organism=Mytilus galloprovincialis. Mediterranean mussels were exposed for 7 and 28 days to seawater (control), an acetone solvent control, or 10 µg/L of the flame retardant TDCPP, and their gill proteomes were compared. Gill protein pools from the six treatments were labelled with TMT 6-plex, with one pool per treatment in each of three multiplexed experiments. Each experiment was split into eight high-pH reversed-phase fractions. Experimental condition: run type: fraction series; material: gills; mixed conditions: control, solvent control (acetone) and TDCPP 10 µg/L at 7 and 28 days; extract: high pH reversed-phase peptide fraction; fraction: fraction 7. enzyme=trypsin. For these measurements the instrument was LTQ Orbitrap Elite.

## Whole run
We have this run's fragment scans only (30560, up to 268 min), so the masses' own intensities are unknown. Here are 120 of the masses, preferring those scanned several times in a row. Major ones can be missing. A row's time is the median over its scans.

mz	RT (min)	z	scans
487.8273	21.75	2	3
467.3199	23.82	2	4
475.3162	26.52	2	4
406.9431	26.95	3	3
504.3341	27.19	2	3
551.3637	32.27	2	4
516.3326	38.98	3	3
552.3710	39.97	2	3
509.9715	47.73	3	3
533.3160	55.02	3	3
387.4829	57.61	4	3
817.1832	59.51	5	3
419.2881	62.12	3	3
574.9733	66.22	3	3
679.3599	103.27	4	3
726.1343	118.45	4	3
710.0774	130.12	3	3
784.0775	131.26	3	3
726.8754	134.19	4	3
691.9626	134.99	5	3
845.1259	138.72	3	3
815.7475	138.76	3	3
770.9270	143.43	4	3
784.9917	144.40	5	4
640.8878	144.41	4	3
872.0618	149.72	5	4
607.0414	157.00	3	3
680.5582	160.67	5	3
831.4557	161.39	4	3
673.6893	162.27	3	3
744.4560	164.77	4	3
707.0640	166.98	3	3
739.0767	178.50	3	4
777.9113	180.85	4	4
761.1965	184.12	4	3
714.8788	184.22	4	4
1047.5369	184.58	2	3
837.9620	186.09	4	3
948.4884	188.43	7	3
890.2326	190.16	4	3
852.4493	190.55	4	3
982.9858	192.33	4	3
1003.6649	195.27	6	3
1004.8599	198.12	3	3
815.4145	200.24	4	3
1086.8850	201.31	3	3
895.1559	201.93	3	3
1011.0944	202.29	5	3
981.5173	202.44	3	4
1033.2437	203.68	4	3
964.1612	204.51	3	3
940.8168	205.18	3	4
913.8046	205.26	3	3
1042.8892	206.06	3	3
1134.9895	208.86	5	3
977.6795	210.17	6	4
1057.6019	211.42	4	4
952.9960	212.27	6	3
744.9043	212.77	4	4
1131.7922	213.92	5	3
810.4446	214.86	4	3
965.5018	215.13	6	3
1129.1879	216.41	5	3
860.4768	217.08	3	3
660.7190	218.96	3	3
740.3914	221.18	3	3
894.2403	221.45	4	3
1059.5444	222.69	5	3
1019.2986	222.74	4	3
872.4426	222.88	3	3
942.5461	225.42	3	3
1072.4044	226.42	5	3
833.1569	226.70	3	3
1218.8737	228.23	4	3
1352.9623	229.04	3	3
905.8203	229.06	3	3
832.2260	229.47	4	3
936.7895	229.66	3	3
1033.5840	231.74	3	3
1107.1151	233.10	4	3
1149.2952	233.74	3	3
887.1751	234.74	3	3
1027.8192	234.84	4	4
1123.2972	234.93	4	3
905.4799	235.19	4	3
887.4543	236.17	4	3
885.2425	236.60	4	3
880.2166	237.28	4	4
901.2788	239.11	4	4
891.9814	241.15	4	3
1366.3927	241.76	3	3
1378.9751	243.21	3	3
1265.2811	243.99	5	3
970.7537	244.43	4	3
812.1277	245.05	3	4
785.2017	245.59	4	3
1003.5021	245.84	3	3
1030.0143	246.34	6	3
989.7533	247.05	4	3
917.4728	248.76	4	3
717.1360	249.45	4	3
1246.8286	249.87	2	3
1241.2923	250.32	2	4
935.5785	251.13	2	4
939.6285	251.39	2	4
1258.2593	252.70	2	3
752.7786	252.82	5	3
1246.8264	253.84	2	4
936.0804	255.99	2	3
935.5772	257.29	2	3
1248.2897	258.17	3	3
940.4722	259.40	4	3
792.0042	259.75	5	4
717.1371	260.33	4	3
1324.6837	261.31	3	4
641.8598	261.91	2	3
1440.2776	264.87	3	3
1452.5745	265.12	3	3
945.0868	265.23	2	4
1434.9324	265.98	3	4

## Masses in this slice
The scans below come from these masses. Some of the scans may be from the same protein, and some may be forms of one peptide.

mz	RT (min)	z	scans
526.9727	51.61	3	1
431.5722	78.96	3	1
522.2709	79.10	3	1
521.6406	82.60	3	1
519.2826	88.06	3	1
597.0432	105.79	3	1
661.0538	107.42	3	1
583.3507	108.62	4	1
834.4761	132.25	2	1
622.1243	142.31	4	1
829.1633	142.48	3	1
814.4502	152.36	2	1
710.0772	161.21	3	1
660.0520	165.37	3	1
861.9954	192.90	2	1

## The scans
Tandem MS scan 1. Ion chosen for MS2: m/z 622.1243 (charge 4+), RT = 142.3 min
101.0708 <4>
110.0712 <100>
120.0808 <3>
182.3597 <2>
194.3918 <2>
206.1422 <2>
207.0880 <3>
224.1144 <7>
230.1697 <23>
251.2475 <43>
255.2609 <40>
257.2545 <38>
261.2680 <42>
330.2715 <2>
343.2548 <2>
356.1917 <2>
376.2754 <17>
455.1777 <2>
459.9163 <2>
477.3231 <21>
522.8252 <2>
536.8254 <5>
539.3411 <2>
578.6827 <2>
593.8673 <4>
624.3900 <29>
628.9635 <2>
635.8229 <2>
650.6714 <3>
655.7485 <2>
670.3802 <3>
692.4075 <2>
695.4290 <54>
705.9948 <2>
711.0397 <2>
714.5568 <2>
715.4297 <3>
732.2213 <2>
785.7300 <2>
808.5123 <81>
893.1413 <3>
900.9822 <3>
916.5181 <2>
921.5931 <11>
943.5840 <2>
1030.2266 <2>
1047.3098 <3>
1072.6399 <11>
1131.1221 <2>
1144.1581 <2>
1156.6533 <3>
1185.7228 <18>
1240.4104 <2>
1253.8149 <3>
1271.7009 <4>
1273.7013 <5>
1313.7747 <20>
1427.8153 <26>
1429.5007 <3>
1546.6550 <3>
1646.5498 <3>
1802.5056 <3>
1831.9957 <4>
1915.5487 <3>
Suggested sequence: [TMT6plex]-K[TMT6plex]NIEELQNHILAFTK[TMT6plex]
Confidence: 0.99
Fragment assignments: 101.0708 -> imm(Q), 110.0712 -> imm(H), 120.0808 -> imm(F), 230.1697 -> cleaved tag, 356.1917 -> int. LQN, 376.2754 -> y1, 477.3231 -> y2, 536.8254 -> b5++, 624.3900 -> y3, 695.4290 -> y4, 808.5123 -> y5, 921.5931 -> y6, 1072.6399 -> b5, 1185.7228 -> b6, 1313.7747 -> b7, 1427.8153 -> b8

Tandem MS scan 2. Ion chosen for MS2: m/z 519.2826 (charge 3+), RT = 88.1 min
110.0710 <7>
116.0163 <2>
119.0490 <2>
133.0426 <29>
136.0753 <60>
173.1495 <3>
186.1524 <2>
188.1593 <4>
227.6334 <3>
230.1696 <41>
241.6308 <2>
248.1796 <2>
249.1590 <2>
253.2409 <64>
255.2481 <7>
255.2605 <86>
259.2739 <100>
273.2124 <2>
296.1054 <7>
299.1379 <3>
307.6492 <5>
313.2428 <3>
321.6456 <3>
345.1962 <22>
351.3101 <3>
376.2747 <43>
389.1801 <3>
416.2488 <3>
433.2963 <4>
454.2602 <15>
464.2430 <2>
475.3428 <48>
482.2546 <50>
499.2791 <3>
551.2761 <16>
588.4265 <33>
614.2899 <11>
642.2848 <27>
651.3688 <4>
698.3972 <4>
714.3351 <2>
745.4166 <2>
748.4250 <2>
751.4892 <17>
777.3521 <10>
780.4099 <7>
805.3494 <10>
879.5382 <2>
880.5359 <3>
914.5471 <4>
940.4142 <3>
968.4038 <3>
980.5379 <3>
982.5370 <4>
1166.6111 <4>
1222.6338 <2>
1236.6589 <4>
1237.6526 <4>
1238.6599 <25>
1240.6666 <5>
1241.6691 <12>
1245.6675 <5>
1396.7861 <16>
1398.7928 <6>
Suggested sequence: [TMT6plex]-DHC[Carbamidomethyl]YYLVK[TMT6plex]
Confidence: 0.99
Fragment assignments: 110.0710 -> imm(H), 133.0426 -> imm(C(cam)), 136.0753 -> imm(Y), 230.1696 -> cleaved tag, 241.6308 -> b2++, 321.6456 -> b3++, 345.1962 -> b1, 376.2747 -> y1, 454.2602 -> a2, 464.2430 -> b2-H2O, 475.3428 -> y2, 482.2546 -> b2, 588.4265 -> y3, 614.2899 -> a3, 642.2848 -> b3, 751.4892 -> y4, 777.3521 -> a4, 805.3494 -> b4, 914.5471 -> y5, 940.4142 -> a5, 968.4038 -> b5

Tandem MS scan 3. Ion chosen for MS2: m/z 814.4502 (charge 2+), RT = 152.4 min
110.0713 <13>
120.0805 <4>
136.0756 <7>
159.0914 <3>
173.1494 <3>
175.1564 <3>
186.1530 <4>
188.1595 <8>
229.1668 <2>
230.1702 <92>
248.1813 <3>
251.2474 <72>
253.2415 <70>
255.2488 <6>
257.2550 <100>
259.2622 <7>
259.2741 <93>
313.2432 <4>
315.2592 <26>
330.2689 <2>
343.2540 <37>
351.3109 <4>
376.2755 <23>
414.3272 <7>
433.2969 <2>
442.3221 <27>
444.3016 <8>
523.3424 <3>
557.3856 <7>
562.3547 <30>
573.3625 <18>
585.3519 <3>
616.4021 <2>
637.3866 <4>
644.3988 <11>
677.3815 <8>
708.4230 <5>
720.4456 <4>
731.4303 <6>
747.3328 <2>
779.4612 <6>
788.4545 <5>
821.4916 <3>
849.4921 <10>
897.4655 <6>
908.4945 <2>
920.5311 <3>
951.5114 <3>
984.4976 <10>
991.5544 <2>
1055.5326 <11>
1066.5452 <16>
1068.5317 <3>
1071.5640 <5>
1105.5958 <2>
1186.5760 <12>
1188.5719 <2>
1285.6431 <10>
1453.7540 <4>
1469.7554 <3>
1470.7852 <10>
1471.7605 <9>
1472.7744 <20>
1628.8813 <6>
Suggested sequence: [TMT6plex]-LVMASGYDWK[TMT6plex]
Confidence: 0.99
Fragment assignments: 136.0756 -> imm(Y), 159.0914 -> imm(W), 230.1702 -> cleaved tag, 315.2592 -> a1, 343.2540 -> b1, 376.2755 -> y1, 414.3272 -> a2, 442.3221 -> b2, 562.3547 -> y2, 573.3625 -> b3, 616.4021 -> a4, 644.3988 -> b4, 677.3815 -> y3, 731.4303 -> b5, 788.4545 -> b6, 897.4655 -> y5, 951.5114 -> b7, 984.4976 -> y6, 1055.5326 -> y7, 1066.5452 -> b8, 1186.5760 -> y8, 1285.6431 -> y9

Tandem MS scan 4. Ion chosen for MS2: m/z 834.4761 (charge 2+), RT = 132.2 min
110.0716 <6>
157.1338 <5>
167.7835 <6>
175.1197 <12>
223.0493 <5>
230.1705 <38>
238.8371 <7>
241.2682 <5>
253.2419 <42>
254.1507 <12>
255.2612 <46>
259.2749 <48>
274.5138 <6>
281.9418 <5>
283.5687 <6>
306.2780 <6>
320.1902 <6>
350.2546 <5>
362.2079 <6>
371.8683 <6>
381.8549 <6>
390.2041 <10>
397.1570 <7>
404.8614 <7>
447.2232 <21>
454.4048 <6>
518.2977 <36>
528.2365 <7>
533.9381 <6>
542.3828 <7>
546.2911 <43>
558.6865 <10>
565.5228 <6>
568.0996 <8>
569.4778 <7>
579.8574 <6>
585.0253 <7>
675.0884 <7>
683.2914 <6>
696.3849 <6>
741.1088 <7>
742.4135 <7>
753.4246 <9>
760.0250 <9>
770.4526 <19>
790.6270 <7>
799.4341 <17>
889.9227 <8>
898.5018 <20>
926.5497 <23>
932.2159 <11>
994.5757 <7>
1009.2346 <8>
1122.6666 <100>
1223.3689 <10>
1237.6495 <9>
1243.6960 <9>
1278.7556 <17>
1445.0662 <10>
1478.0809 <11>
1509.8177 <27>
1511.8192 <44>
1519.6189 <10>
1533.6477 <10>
Suggested sequence: [TMT6plex]-C[Carbamidomethyl]GVPVGVPALTVNR
Confidence: 0.99
Fragment assignments: 175.1197 -> y1, 230.1705 -> cleaved tag, 254.1507 -> int. GVP, 362.2079 -> a1, 390.2041 -> b1, 447.2232 -> b2, 518.2977 -> a3, 546.2911 -> b3, 742.4135 -> b5, 753.4246 -> y7-NH3, 770.4526 -> y7, 799.4341 -> b6, 898.5018 -> b7, 926.5497 -> y9, 1122.6666 -> y11, 1278.7556 -> y13

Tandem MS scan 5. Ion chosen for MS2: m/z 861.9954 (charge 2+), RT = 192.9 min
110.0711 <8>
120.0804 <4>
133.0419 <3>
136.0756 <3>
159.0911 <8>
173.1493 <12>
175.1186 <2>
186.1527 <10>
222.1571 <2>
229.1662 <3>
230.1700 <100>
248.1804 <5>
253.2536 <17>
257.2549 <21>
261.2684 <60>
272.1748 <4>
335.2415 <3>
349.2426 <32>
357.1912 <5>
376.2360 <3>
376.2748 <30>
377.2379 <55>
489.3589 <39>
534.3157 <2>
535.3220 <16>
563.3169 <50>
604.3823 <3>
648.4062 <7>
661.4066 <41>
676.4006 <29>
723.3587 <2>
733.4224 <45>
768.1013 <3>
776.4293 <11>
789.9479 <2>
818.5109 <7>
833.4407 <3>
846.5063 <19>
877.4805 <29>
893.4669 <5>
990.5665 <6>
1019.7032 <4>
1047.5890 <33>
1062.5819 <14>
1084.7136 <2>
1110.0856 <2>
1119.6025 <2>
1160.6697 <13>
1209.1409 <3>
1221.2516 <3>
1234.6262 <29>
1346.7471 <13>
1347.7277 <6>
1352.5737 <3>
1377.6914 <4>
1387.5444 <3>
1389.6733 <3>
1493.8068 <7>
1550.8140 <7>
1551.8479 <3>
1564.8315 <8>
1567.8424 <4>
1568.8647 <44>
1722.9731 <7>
Suggested sequence: [TMT6plex]-FWLGITDGDLK[TMT6plex]
Confidence: 0.99
Fragment assignments: 120.0804 -> imm(F), 159.0911 -> imm(W), 230.1700 -> cleaved tag, 349.2426 -> a1, 357.1912 -> int. WLG, 376.2748 -> y1, 377.2379 -> b1, 489.3589 -> y2, 535.3220 -> a2, 563.3169 -> b2, 604.3823 -> y3, 648.4062 -> a3, 661.4066 -> y4, 676.4006 -> b3, 733.4224 -> b4, 776.4293 -> y5, 818.5109 -> a5, 846.5063 -> b5, 877.4805 -> y6, 990.5665 -> y7, 1047.5890 -> y8, 1062.5819 -> b7, 1119.6025 -> b8, 1160.6697 -> y9, 1234.6262 -> b9, 1346.7471 -> y10, 1722.9731 -> parent

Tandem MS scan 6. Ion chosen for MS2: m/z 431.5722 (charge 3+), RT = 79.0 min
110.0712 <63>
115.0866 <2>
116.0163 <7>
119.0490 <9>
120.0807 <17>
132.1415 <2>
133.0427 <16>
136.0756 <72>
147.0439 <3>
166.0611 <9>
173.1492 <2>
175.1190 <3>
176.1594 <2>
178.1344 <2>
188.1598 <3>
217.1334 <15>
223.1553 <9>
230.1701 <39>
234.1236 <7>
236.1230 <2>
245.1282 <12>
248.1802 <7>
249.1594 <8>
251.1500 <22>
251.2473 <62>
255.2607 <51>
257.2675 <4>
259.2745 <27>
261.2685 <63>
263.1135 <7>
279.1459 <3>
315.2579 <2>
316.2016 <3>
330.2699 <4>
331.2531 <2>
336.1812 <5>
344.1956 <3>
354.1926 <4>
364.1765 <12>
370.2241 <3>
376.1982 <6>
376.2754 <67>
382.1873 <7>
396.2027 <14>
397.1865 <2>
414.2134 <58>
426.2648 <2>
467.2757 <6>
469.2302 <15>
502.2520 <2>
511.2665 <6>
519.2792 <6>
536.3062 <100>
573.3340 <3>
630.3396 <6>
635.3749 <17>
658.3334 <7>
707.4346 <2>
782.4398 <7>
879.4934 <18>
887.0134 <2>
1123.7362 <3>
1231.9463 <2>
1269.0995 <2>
Suggested sequence: YLHPFVC[Carbamidomethyl]K[TMT6plex]
Confidence: 0.99
Fragment assignments: 110.0712 -> imm(H), 120.0807 -> imm(F), 133.0427 -> imm(C(cam)), 136.0756 -> imm(Y), 217.1334 -> int. PF-CO, 223.1553 -> int. LH-CO, 230.1701 -> cleaved tag, 245.1282 -> int. PF, 249.1594 -> a2, 251.1500 -> int. LH, 344.1956 -> int. PFV, 376.2754 -> y1, 382.1873 -> int. HPF, 396.2027 -> b3-H2O, 414.2134 -> b3, 511.2665 -> b4, 519.2792 -> y2-NH3, 536.3062 -> y2, 630.3396 -> a5, 635.3749 -> y3, 658.3334 -> b5, 782.4398 -> y4, 879.4934 -> y5

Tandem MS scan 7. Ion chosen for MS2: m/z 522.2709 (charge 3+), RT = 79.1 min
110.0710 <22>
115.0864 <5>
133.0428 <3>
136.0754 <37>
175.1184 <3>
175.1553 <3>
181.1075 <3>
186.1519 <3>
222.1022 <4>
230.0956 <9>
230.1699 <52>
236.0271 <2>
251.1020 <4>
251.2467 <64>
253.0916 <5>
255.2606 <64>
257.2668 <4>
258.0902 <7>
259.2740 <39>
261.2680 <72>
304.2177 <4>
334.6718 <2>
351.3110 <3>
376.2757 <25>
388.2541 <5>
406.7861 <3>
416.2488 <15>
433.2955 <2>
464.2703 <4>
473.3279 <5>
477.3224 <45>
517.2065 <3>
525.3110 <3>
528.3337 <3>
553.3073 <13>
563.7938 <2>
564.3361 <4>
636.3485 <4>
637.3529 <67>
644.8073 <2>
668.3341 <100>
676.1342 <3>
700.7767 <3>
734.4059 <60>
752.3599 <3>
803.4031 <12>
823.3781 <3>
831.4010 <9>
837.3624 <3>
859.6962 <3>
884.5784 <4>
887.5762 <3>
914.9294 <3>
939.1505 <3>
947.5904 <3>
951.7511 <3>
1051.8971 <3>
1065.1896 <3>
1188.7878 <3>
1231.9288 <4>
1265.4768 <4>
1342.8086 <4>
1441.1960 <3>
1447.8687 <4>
Suggested sequence: [TMT6plex]-WHDYPC[Carbamidomethyl]TK[TMT6plex]
Confidence: 0.99
Fragment assignments: 110.0710 -> imm(H), 133.0428 -> imm(C(cam)), 136.0754 -> imm(Y), 230.0956 -> int. PC[Carbamidomethyl]-CO, 230.1699 -> cleaved tag, 253.0916 -> int. HD, 258.0902 -> int. PC[Carbamidomethyl], 334.6718 -> b3++, 376.2757 -> y1, 388.2541 -> a1, 416.2488 -> b1, 477.3224 -> y2, 525.3110 -> a2, 553.3073 -> b2, 637.3529 -> y3, 668.3341 -> b3, 734.4059 -> y4, 803.4031 -> a4, 831.4010 -> b4

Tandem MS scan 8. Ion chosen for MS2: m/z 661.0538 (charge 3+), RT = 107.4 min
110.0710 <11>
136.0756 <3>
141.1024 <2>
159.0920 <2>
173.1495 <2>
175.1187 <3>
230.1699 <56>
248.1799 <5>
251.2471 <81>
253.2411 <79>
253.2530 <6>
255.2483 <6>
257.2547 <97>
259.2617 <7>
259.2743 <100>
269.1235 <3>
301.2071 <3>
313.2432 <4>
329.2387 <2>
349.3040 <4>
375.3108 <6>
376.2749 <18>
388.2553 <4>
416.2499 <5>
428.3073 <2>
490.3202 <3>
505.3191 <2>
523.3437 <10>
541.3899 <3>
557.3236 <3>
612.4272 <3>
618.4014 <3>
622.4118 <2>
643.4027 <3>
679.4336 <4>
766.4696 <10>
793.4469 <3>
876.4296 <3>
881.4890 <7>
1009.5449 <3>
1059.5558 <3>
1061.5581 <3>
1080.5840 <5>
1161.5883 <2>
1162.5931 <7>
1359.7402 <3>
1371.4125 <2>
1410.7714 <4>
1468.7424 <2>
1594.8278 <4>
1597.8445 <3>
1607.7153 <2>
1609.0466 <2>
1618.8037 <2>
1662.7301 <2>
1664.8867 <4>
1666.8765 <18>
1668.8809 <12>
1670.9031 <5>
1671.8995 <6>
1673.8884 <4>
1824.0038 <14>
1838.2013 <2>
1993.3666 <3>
Suggested sequence: [TMT6plex]-WK[TMT6plex]QAQDSGVFK[TMT6plex]
Confidence: 0.90
Fragment assignments: 159.0920 -> imm(W), 230.1699 -> cleaved tag, 376.2749 -> y1, 388.2553 -> a1, 416.2499 -> b1, 523.3437 -> y2, 622.4118 -> y3, 679.4336 -> y4, 766.4696 -> y5, 881.4890 -> y6, 1009.5449 -> y7, 1080.5840 -> y8, 1359.7402 -> b8

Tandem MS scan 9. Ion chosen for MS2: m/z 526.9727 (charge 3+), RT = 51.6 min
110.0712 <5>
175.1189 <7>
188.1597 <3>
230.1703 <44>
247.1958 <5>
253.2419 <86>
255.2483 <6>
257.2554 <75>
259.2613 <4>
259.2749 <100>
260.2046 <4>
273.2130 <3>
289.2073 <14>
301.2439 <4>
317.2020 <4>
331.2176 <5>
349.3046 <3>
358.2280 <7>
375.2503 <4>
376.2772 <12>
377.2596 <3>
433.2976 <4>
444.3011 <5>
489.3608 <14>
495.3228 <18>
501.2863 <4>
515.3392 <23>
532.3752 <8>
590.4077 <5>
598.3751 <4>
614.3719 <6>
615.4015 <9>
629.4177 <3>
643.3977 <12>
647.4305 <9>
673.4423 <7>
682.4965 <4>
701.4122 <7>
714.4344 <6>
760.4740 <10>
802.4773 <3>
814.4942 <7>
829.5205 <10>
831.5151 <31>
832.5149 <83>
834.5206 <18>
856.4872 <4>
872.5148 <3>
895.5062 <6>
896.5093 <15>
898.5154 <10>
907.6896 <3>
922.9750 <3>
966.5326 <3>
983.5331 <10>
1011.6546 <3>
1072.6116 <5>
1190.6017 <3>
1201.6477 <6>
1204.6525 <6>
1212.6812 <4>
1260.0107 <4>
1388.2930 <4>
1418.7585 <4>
Suggested sequence: [TMT6plex]-TIAQAM[Oxidation]ADK[TMT6plex]R
Confidence: 0.90
Fragment assignments: 175.1189 -> y1, 230.1703 -> cleaved tag, 331.2176 -> b1, 444.3011 -> b2, 515.3392 -> b3, 532.3752 -> y2, 615.4015 -> a4, 643.3977 -> b4, 701.4122 -> y4-NH3, 714.4344 -> b5, 872.5148 -> y6-CH4SO, 983.5331 -> b8-CH4SO

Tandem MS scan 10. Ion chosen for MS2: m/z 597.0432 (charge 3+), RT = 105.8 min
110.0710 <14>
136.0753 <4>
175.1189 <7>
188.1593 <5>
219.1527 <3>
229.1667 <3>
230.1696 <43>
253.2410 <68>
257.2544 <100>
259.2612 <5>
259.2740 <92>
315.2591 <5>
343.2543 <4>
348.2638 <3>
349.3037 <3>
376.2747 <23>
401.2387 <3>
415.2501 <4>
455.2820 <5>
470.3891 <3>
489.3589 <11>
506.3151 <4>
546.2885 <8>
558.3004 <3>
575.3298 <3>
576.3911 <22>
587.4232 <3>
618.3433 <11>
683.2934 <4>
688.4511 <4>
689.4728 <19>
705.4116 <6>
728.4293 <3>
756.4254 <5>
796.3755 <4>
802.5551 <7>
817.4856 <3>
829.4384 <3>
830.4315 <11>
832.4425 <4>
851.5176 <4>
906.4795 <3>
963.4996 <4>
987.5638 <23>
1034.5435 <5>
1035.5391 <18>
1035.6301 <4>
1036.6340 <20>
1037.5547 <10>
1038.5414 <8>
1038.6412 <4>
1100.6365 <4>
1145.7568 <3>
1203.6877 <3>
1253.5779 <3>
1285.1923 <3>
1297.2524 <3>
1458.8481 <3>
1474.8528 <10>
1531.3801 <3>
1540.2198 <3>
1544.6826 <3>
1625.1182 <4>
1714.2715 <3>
Suggested sequence: [TMT6plex]-K[TMT6plex]GNNDILSLK[TMT6plex]
Confidence: 0.99
Fragment assignments: 230.1696 -> cleaved tag, 376.2747 -> y1, 489.3589 -> y2, 576.3911 -> y3, 587.4232 -> b1, 689.4728 -> y4, 802.5551 -> y5, 987.5638 -> b5, 1100.6365 -> b6

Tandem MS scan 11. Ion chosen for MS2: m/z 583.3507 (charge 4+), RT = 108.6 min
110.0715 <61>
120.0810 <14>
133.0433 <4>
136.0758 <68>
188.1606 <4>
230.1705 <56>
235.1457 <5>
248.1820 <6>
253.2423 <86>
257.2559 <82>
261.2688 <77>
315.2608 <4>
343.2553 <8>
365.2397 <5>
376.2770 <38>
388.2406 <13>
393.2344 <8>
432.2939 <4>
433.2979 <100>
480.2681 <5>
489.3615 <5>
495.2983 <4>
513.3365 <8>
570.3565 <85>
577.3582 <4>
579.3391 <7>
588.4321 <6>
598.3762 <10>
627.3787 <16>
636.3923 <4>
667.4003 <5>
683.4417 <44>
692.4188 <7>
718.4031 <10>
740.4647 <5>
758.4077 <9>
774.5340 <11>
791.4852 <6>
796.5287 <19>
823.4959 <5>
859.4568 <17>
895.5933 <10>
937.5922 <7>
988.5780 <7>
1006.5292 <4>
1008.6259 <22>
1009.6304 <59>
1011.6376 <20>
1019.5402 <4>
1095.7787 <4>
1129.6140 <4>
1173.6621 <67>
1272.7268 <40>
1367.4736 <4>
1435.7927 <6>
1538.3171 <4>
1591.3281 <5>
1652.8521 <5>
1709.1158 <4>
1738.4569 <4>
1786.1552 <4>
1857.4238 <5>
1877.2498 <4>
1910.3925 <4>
Suggested sequence: [TMT6plex]-K[TMT6plex]GAGTDANVYVILHGK[TMT6plex]
Confidence: 0.99
Fragment assignments: 110.0715 -> imm(H), 136.0758 -> imm(Y), 230.1705 -> cleaved tag, 376.2770 -> y1, 433.2979 -> y2, 570.3565 -> y3, 636.3923 -> y9++, 683.4417 -> y4, 718.4031 -> b10++, 796.5287 -> y5, 895.5933 -> y6, 988.5780 -> b6, 1173.6621 -> b8, 1272.7268 -> b9, 1435.7927 -> b10

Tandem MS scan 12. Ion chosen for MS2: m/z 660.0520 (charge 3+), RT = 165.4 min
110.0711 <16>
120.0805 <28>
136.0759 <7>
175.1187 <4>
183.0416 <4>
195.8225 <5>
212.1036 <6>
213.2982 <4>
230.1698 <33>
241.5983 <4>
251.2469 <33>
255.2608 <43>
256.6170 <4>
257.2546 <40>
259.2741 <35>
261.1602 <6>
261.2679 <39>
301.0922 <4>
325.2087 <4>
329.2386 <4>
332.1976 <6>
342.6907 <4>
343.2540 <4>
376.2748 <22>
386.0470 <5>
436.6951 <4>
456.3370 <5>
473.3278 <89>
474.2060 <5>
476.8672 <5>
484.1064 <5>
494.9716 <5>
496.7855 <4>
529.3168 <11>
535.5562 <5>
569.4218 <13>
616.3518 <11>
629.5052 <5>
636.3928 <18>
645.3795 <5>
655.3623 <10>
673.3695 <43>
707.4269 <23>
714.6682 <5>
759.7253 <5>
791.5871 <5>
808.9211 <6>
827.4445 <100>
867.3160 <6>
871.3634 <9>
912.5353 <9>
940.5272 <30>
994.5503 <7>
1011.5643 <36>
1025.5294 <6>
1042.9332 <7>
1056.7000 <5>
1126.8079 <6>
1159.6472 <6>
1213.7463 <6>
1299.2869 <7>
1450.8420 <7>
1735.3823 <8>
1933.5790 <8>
Suggested sequence: [TMT6plex]-VAESGPGLAFIAYPK[TMT6plex]
Confidence: 0.99
Fragment assignments: 120.0805 -> imm(F), 136.0759 -> imm(Y), 212.1036 -> int. GPG, 230.1698 -> cleaved tag, 261.1602 -> int. FI, 329.2386 -> b1, 332.1976 -> int. LAF, 376.2748 -> y1, 473.3278 -> y2, 529.3168 -> b3, 616.3518 -> b4, 636.3928 -> y3, 645.3795 -> a5, 655.3623 -> b5-H2O, 673.3695 -> b5, 707.4269 -> y4, 827.4445 -> b7, 912.5353 -> a8, 940.5272 -> b8, 1011.5643 -> b9

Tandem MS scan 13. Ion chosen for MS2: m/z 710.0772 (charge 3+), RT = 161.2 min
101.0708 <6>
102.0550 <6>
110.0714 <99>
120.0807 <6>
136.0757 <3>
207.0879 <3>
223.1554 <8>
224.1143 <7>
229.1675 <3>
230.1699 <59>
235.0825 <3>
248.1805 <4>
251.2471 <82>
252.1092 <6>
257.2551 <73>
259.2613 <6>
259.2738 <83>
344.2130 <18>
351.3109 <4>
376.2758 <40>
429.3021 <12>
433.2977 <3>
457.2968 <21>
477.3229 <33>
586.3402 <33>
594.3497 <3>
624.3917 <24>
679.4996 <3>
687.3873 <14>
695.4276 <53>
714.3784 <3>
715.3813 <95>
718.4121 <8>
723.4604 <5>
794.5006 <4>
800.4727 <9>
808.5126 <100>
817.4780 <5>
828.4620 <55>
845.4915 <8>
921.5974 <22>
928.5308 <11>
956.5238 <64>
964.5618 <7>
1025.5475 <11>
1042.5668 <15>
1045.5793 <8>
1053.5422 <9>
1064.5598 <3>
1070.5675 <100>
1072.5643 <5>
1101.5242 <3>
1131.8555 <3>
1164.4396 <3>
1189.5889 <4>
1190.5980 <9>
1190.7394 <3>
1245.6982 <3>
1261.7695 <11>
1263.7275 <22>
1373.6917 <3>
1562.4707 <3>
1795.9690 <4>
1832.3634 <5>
Relative to scan 1, this peptide measures about 357.26 Da lighter. The peaks in common include scan 1's y1, y2, y3, y4, y5 and y6. Shifted by that mass: scan 1's b5 to 715.3813 (b4 here), b6 to 828.4620 (b5 here), b7 to 956.5238 (b6 here), b8 to 1070.5675 (b7 here).
Suggested sequence: [TMT6plex]-NIEELQNHILAFTK[TMT6plex]
Confidence: 0.99
Fragment assignments: 101.0708 -> imm(Q), 102.0550 -> imm(E), 110.0714 -> imm(H), 120.0807 -> imm(F), 224.1143 -> int. NH-CO, 230.1699 -> cleaved tag, 252.1092 -> int. NH, 344.2130 -> b1, 376.2758 -> y1, 429.3021 -> a2, 457.2968 -> b2, 477.3229 -> y2, 586.3402 -> b3, 624.3917 -> y3, 687.3873 -> a4, 695.4276 -> y4, 715.3813 -> b4, 800.4727 -> a5, 808.5126 -> y5, 828.4620 -> b5, 921.5974 -> y6, 928.5308 -> a6, 956.5238 -> b6, 1042.5668 -> a7, 1053.5422 -> b7-NH3, 1070.5675 -> b7, 1190.5980 -> b8-NH3

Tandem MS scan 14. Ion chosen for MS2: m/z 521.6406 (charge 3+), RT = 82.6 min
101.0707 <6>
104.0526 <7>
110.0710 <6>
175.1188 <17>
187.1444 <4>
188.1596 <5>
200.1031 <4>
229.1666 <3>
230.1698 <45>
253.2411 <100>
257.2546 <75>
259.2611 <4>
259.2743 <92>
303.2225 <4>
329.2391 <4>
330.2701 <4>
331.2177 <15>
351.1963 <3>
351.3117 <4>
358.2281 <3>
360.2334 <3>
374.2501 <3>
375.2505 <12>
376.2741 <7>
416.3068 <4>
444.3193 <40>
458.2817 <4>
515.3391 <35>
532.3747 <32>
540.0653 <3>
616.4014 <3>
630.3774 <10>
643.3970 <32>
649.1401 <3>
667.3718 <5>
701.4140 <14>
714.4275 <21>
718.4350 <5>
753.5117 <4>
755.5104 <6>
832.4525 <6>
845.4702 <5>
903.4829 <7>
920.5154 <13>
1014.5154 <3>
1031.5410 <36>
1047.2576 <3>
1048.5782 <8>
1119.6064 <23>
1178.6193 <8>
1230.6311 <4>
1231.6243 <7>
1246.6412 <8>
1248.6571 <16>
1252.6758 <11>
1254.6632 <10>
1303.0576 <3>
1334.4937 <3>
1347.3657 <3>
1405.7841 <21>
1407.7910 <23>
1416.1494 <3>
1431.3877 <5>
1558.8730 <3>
Against scan 9, the neutral mass is about 16.00 Da lighter. The peaks in common include that scan's b1, b3, b4, b5, y1 and y2.
Suggested sequence: [TMT6plex]-TIAQAMADK[TMT6plex]R
Confidence: 0.99
Fragment assignments: 101.0707 -> imm(Q), 104.0526 -> imm(M), 175.1188 -> y1, 230.1698 -> cleaved tag, 303.2225 -> a1, 331.2177 -> b1, 416.3068 -> a2, 515.3391 -> b3, 532.3747 -> y2, 630.3774 -> y3-NH3, 643.3970 -> b4, 701.4140 -> y4-NH3, 714.4275 -> b5, 718.4350 -> y4, 832.4525 -> y5-NH3, 845.4702 -> b6, 903.4829 -> y6-NH3, 920.5154 -> y6, 1014.5154 -> b8-NH3, 1031.5410 -> b8, 1048.5782 -> y7, 1119.6064 -> y8

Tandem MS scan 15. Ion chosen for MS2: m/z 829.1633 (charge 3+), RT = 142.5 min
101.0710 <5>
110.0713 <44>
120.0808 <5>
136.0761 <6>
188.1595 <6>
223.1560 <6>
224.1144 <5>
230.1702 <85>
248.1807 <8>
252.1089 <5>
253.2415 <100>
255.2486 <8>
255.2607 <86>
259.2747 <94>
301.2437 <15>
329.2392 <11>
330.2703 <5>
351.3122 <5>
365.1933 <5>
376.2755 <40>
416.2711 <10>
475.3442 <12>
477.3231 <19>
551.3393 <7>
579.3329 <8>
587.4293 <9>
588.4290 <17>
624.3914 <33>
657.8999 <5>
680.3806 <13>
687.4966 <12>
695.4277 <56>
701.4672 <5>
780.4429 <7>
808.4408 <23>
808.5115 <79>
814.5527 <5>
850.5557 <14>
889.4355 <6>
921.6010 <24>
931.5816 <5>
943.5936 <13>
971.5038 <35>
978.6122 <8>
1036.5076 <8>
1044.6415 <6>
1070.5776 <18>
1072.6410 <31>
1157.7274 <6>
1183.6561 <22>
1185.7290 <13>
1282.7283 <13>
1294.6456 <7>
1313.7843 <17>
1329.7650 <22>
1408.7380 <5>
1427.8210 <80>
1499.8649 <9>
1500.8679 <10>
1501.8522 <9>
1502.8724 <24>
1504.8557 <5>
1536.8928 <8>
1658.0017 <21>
Same neutral mass as scan 1, in a different charge state and at about the same time. Shared peaks include that scan's b7, b8, y1, y2, y3, y4, y5 and y6.
Suggested sequence: [TMT6plex]-K[TMT6plex]NIEELQNHILAFTK[TMT6plex]
Confidence: 0.99
Fragment assignments: 101.0710 -> imm(Q), 110.0713 -> imm(H), 120.0808 -> imm(F), 230.1702 -> cleaved tag, 365.1933 -> int. NHI, 376.2755 -> y1, 477.3231 -> y2, 587.4293 -> b1, 624.3914 -> y3, 695.4277 -> y4, 701.4672 -> b2, 808.5115 -> y5, 814.5527 -> b3, 921.6010 -> y6, 943.5936 -> b4, 1044.6415 -> a5, 1072.6410 -> b5, 1157.7274 -> a6, 1185.7290 -> b6, 1313.7843 -> b7, 1427.8210 -> b8

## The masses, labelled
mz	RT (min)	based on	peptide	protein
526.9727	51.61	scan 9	[TMT6plex]-TIAQAM[Oxidation]ADK[TMT6plex]R	Arachidonate 5-lipoxygenase (A0A8B6CA31)
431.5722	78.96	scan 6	YLHPFVC[Carbamidomethyl]K[TMT6plex]	C-type lectin domain-containing protein (A0A8B6HL76)
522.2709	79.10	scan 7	[TMT6plex]-WHDYPC[Carbamidomethyl]TK[TMT6plex]	C-type lectin domain-containing protein (A0A8B6HL76)
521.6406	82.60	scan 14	[TMT6plex]-TIAQAMADK[TMT6plex]R	Arachidonate 5-lipoxygenase (A0A8B6CA31)
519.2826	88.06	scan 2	[TMT6plex]-DHC[Carbamidomethyl]YYLVK[TMT6plex]	C-type lectin domain-containing protein (A0A8B6HL76)
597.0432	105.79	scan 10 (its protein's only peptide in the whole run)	[TMT6plex]-K[TMT6plex]GNNDILSLK[TMT6plex]	Laminin, beta 1 (A0A8B6D042) (rests on one peptide)
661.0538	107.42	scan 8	[TMT6plex]-WK[TMT6plex]QAQDSGVFK[TMT6plex]	Acetyl-CoA acyltransferase 2 (A0A8B6C5G7)
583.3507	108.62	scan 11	[TMT6plex]-K[TMT6plex]GAGTDANVYVILHGK[TMT6plex]	Arachidonate 5-lipoxygenase (A0A8B6CA31)
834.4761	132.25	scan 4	[TMT6plex]-C[Carbamidomethyl]GVPVGVPALTVNR	Acetyl-CoA acyltransferase 2 (A0A8B6C5G7)
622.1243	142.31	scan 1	[TMT6plex]-K[TMT6plex]NIEELQNHILAFTK[TMT6plex]	C-type lectin domain-containing protein (A0A8B6HL76)
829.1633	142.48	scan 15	[TMT6plex]-K[TMT6plex]NIEELQNHILAFTK[TMT6plex]	C-type lectin domain-containing protein (A0A8B6HL76)
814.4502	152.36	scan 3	[TMT6plex]-LVMASGYDWK[TMT6plex]	Arachidonate 5-lipoxygenase (A0A8B6CA31)
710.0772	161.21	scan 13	[TMT6plex]-NIEELQNHILAFTK[TMT6plex]	C-type lectin domain-containing protein (A0A8B6HL76)
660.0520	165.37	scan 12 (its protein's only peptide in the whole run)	[TMT6plex]-VAESGPGLAFIAYPK[TMT6plex]	Transporter (A0A8B6HK91) (rests on one peptide)
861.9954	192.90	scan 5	[TMT6plex]-FWLGITDGDLK[TMT6plex]	C-type lectin domain-containing protein (A0A8B6HL76)

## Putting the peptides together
- Scans 1, 2, 5, 6, 7, 13 and 15: 6 peptides of C-type lectin domain-containing protein (MGAL_10B070121, A0A8B6HL76). These scans cover residues 16-30, 59-66, 107-117 and 155-170 of its 265 residues.
- Scans 3, 9, 11 and 14: 3 peptides of Arachidonate 5-lipoxygenase (MGAL_10B062342, A0A8B6CA31). These scans cover residues 14-29, 185-194 and 260-269 of its 355 residues.
- Scans 4 and 8: 2 peptides of Acetyl-CoA acyltransferase 2 (MGAL_10B023465, A0A8B6C5G7). These scans cover residues 80-93 and 193-203 of its 424 residues.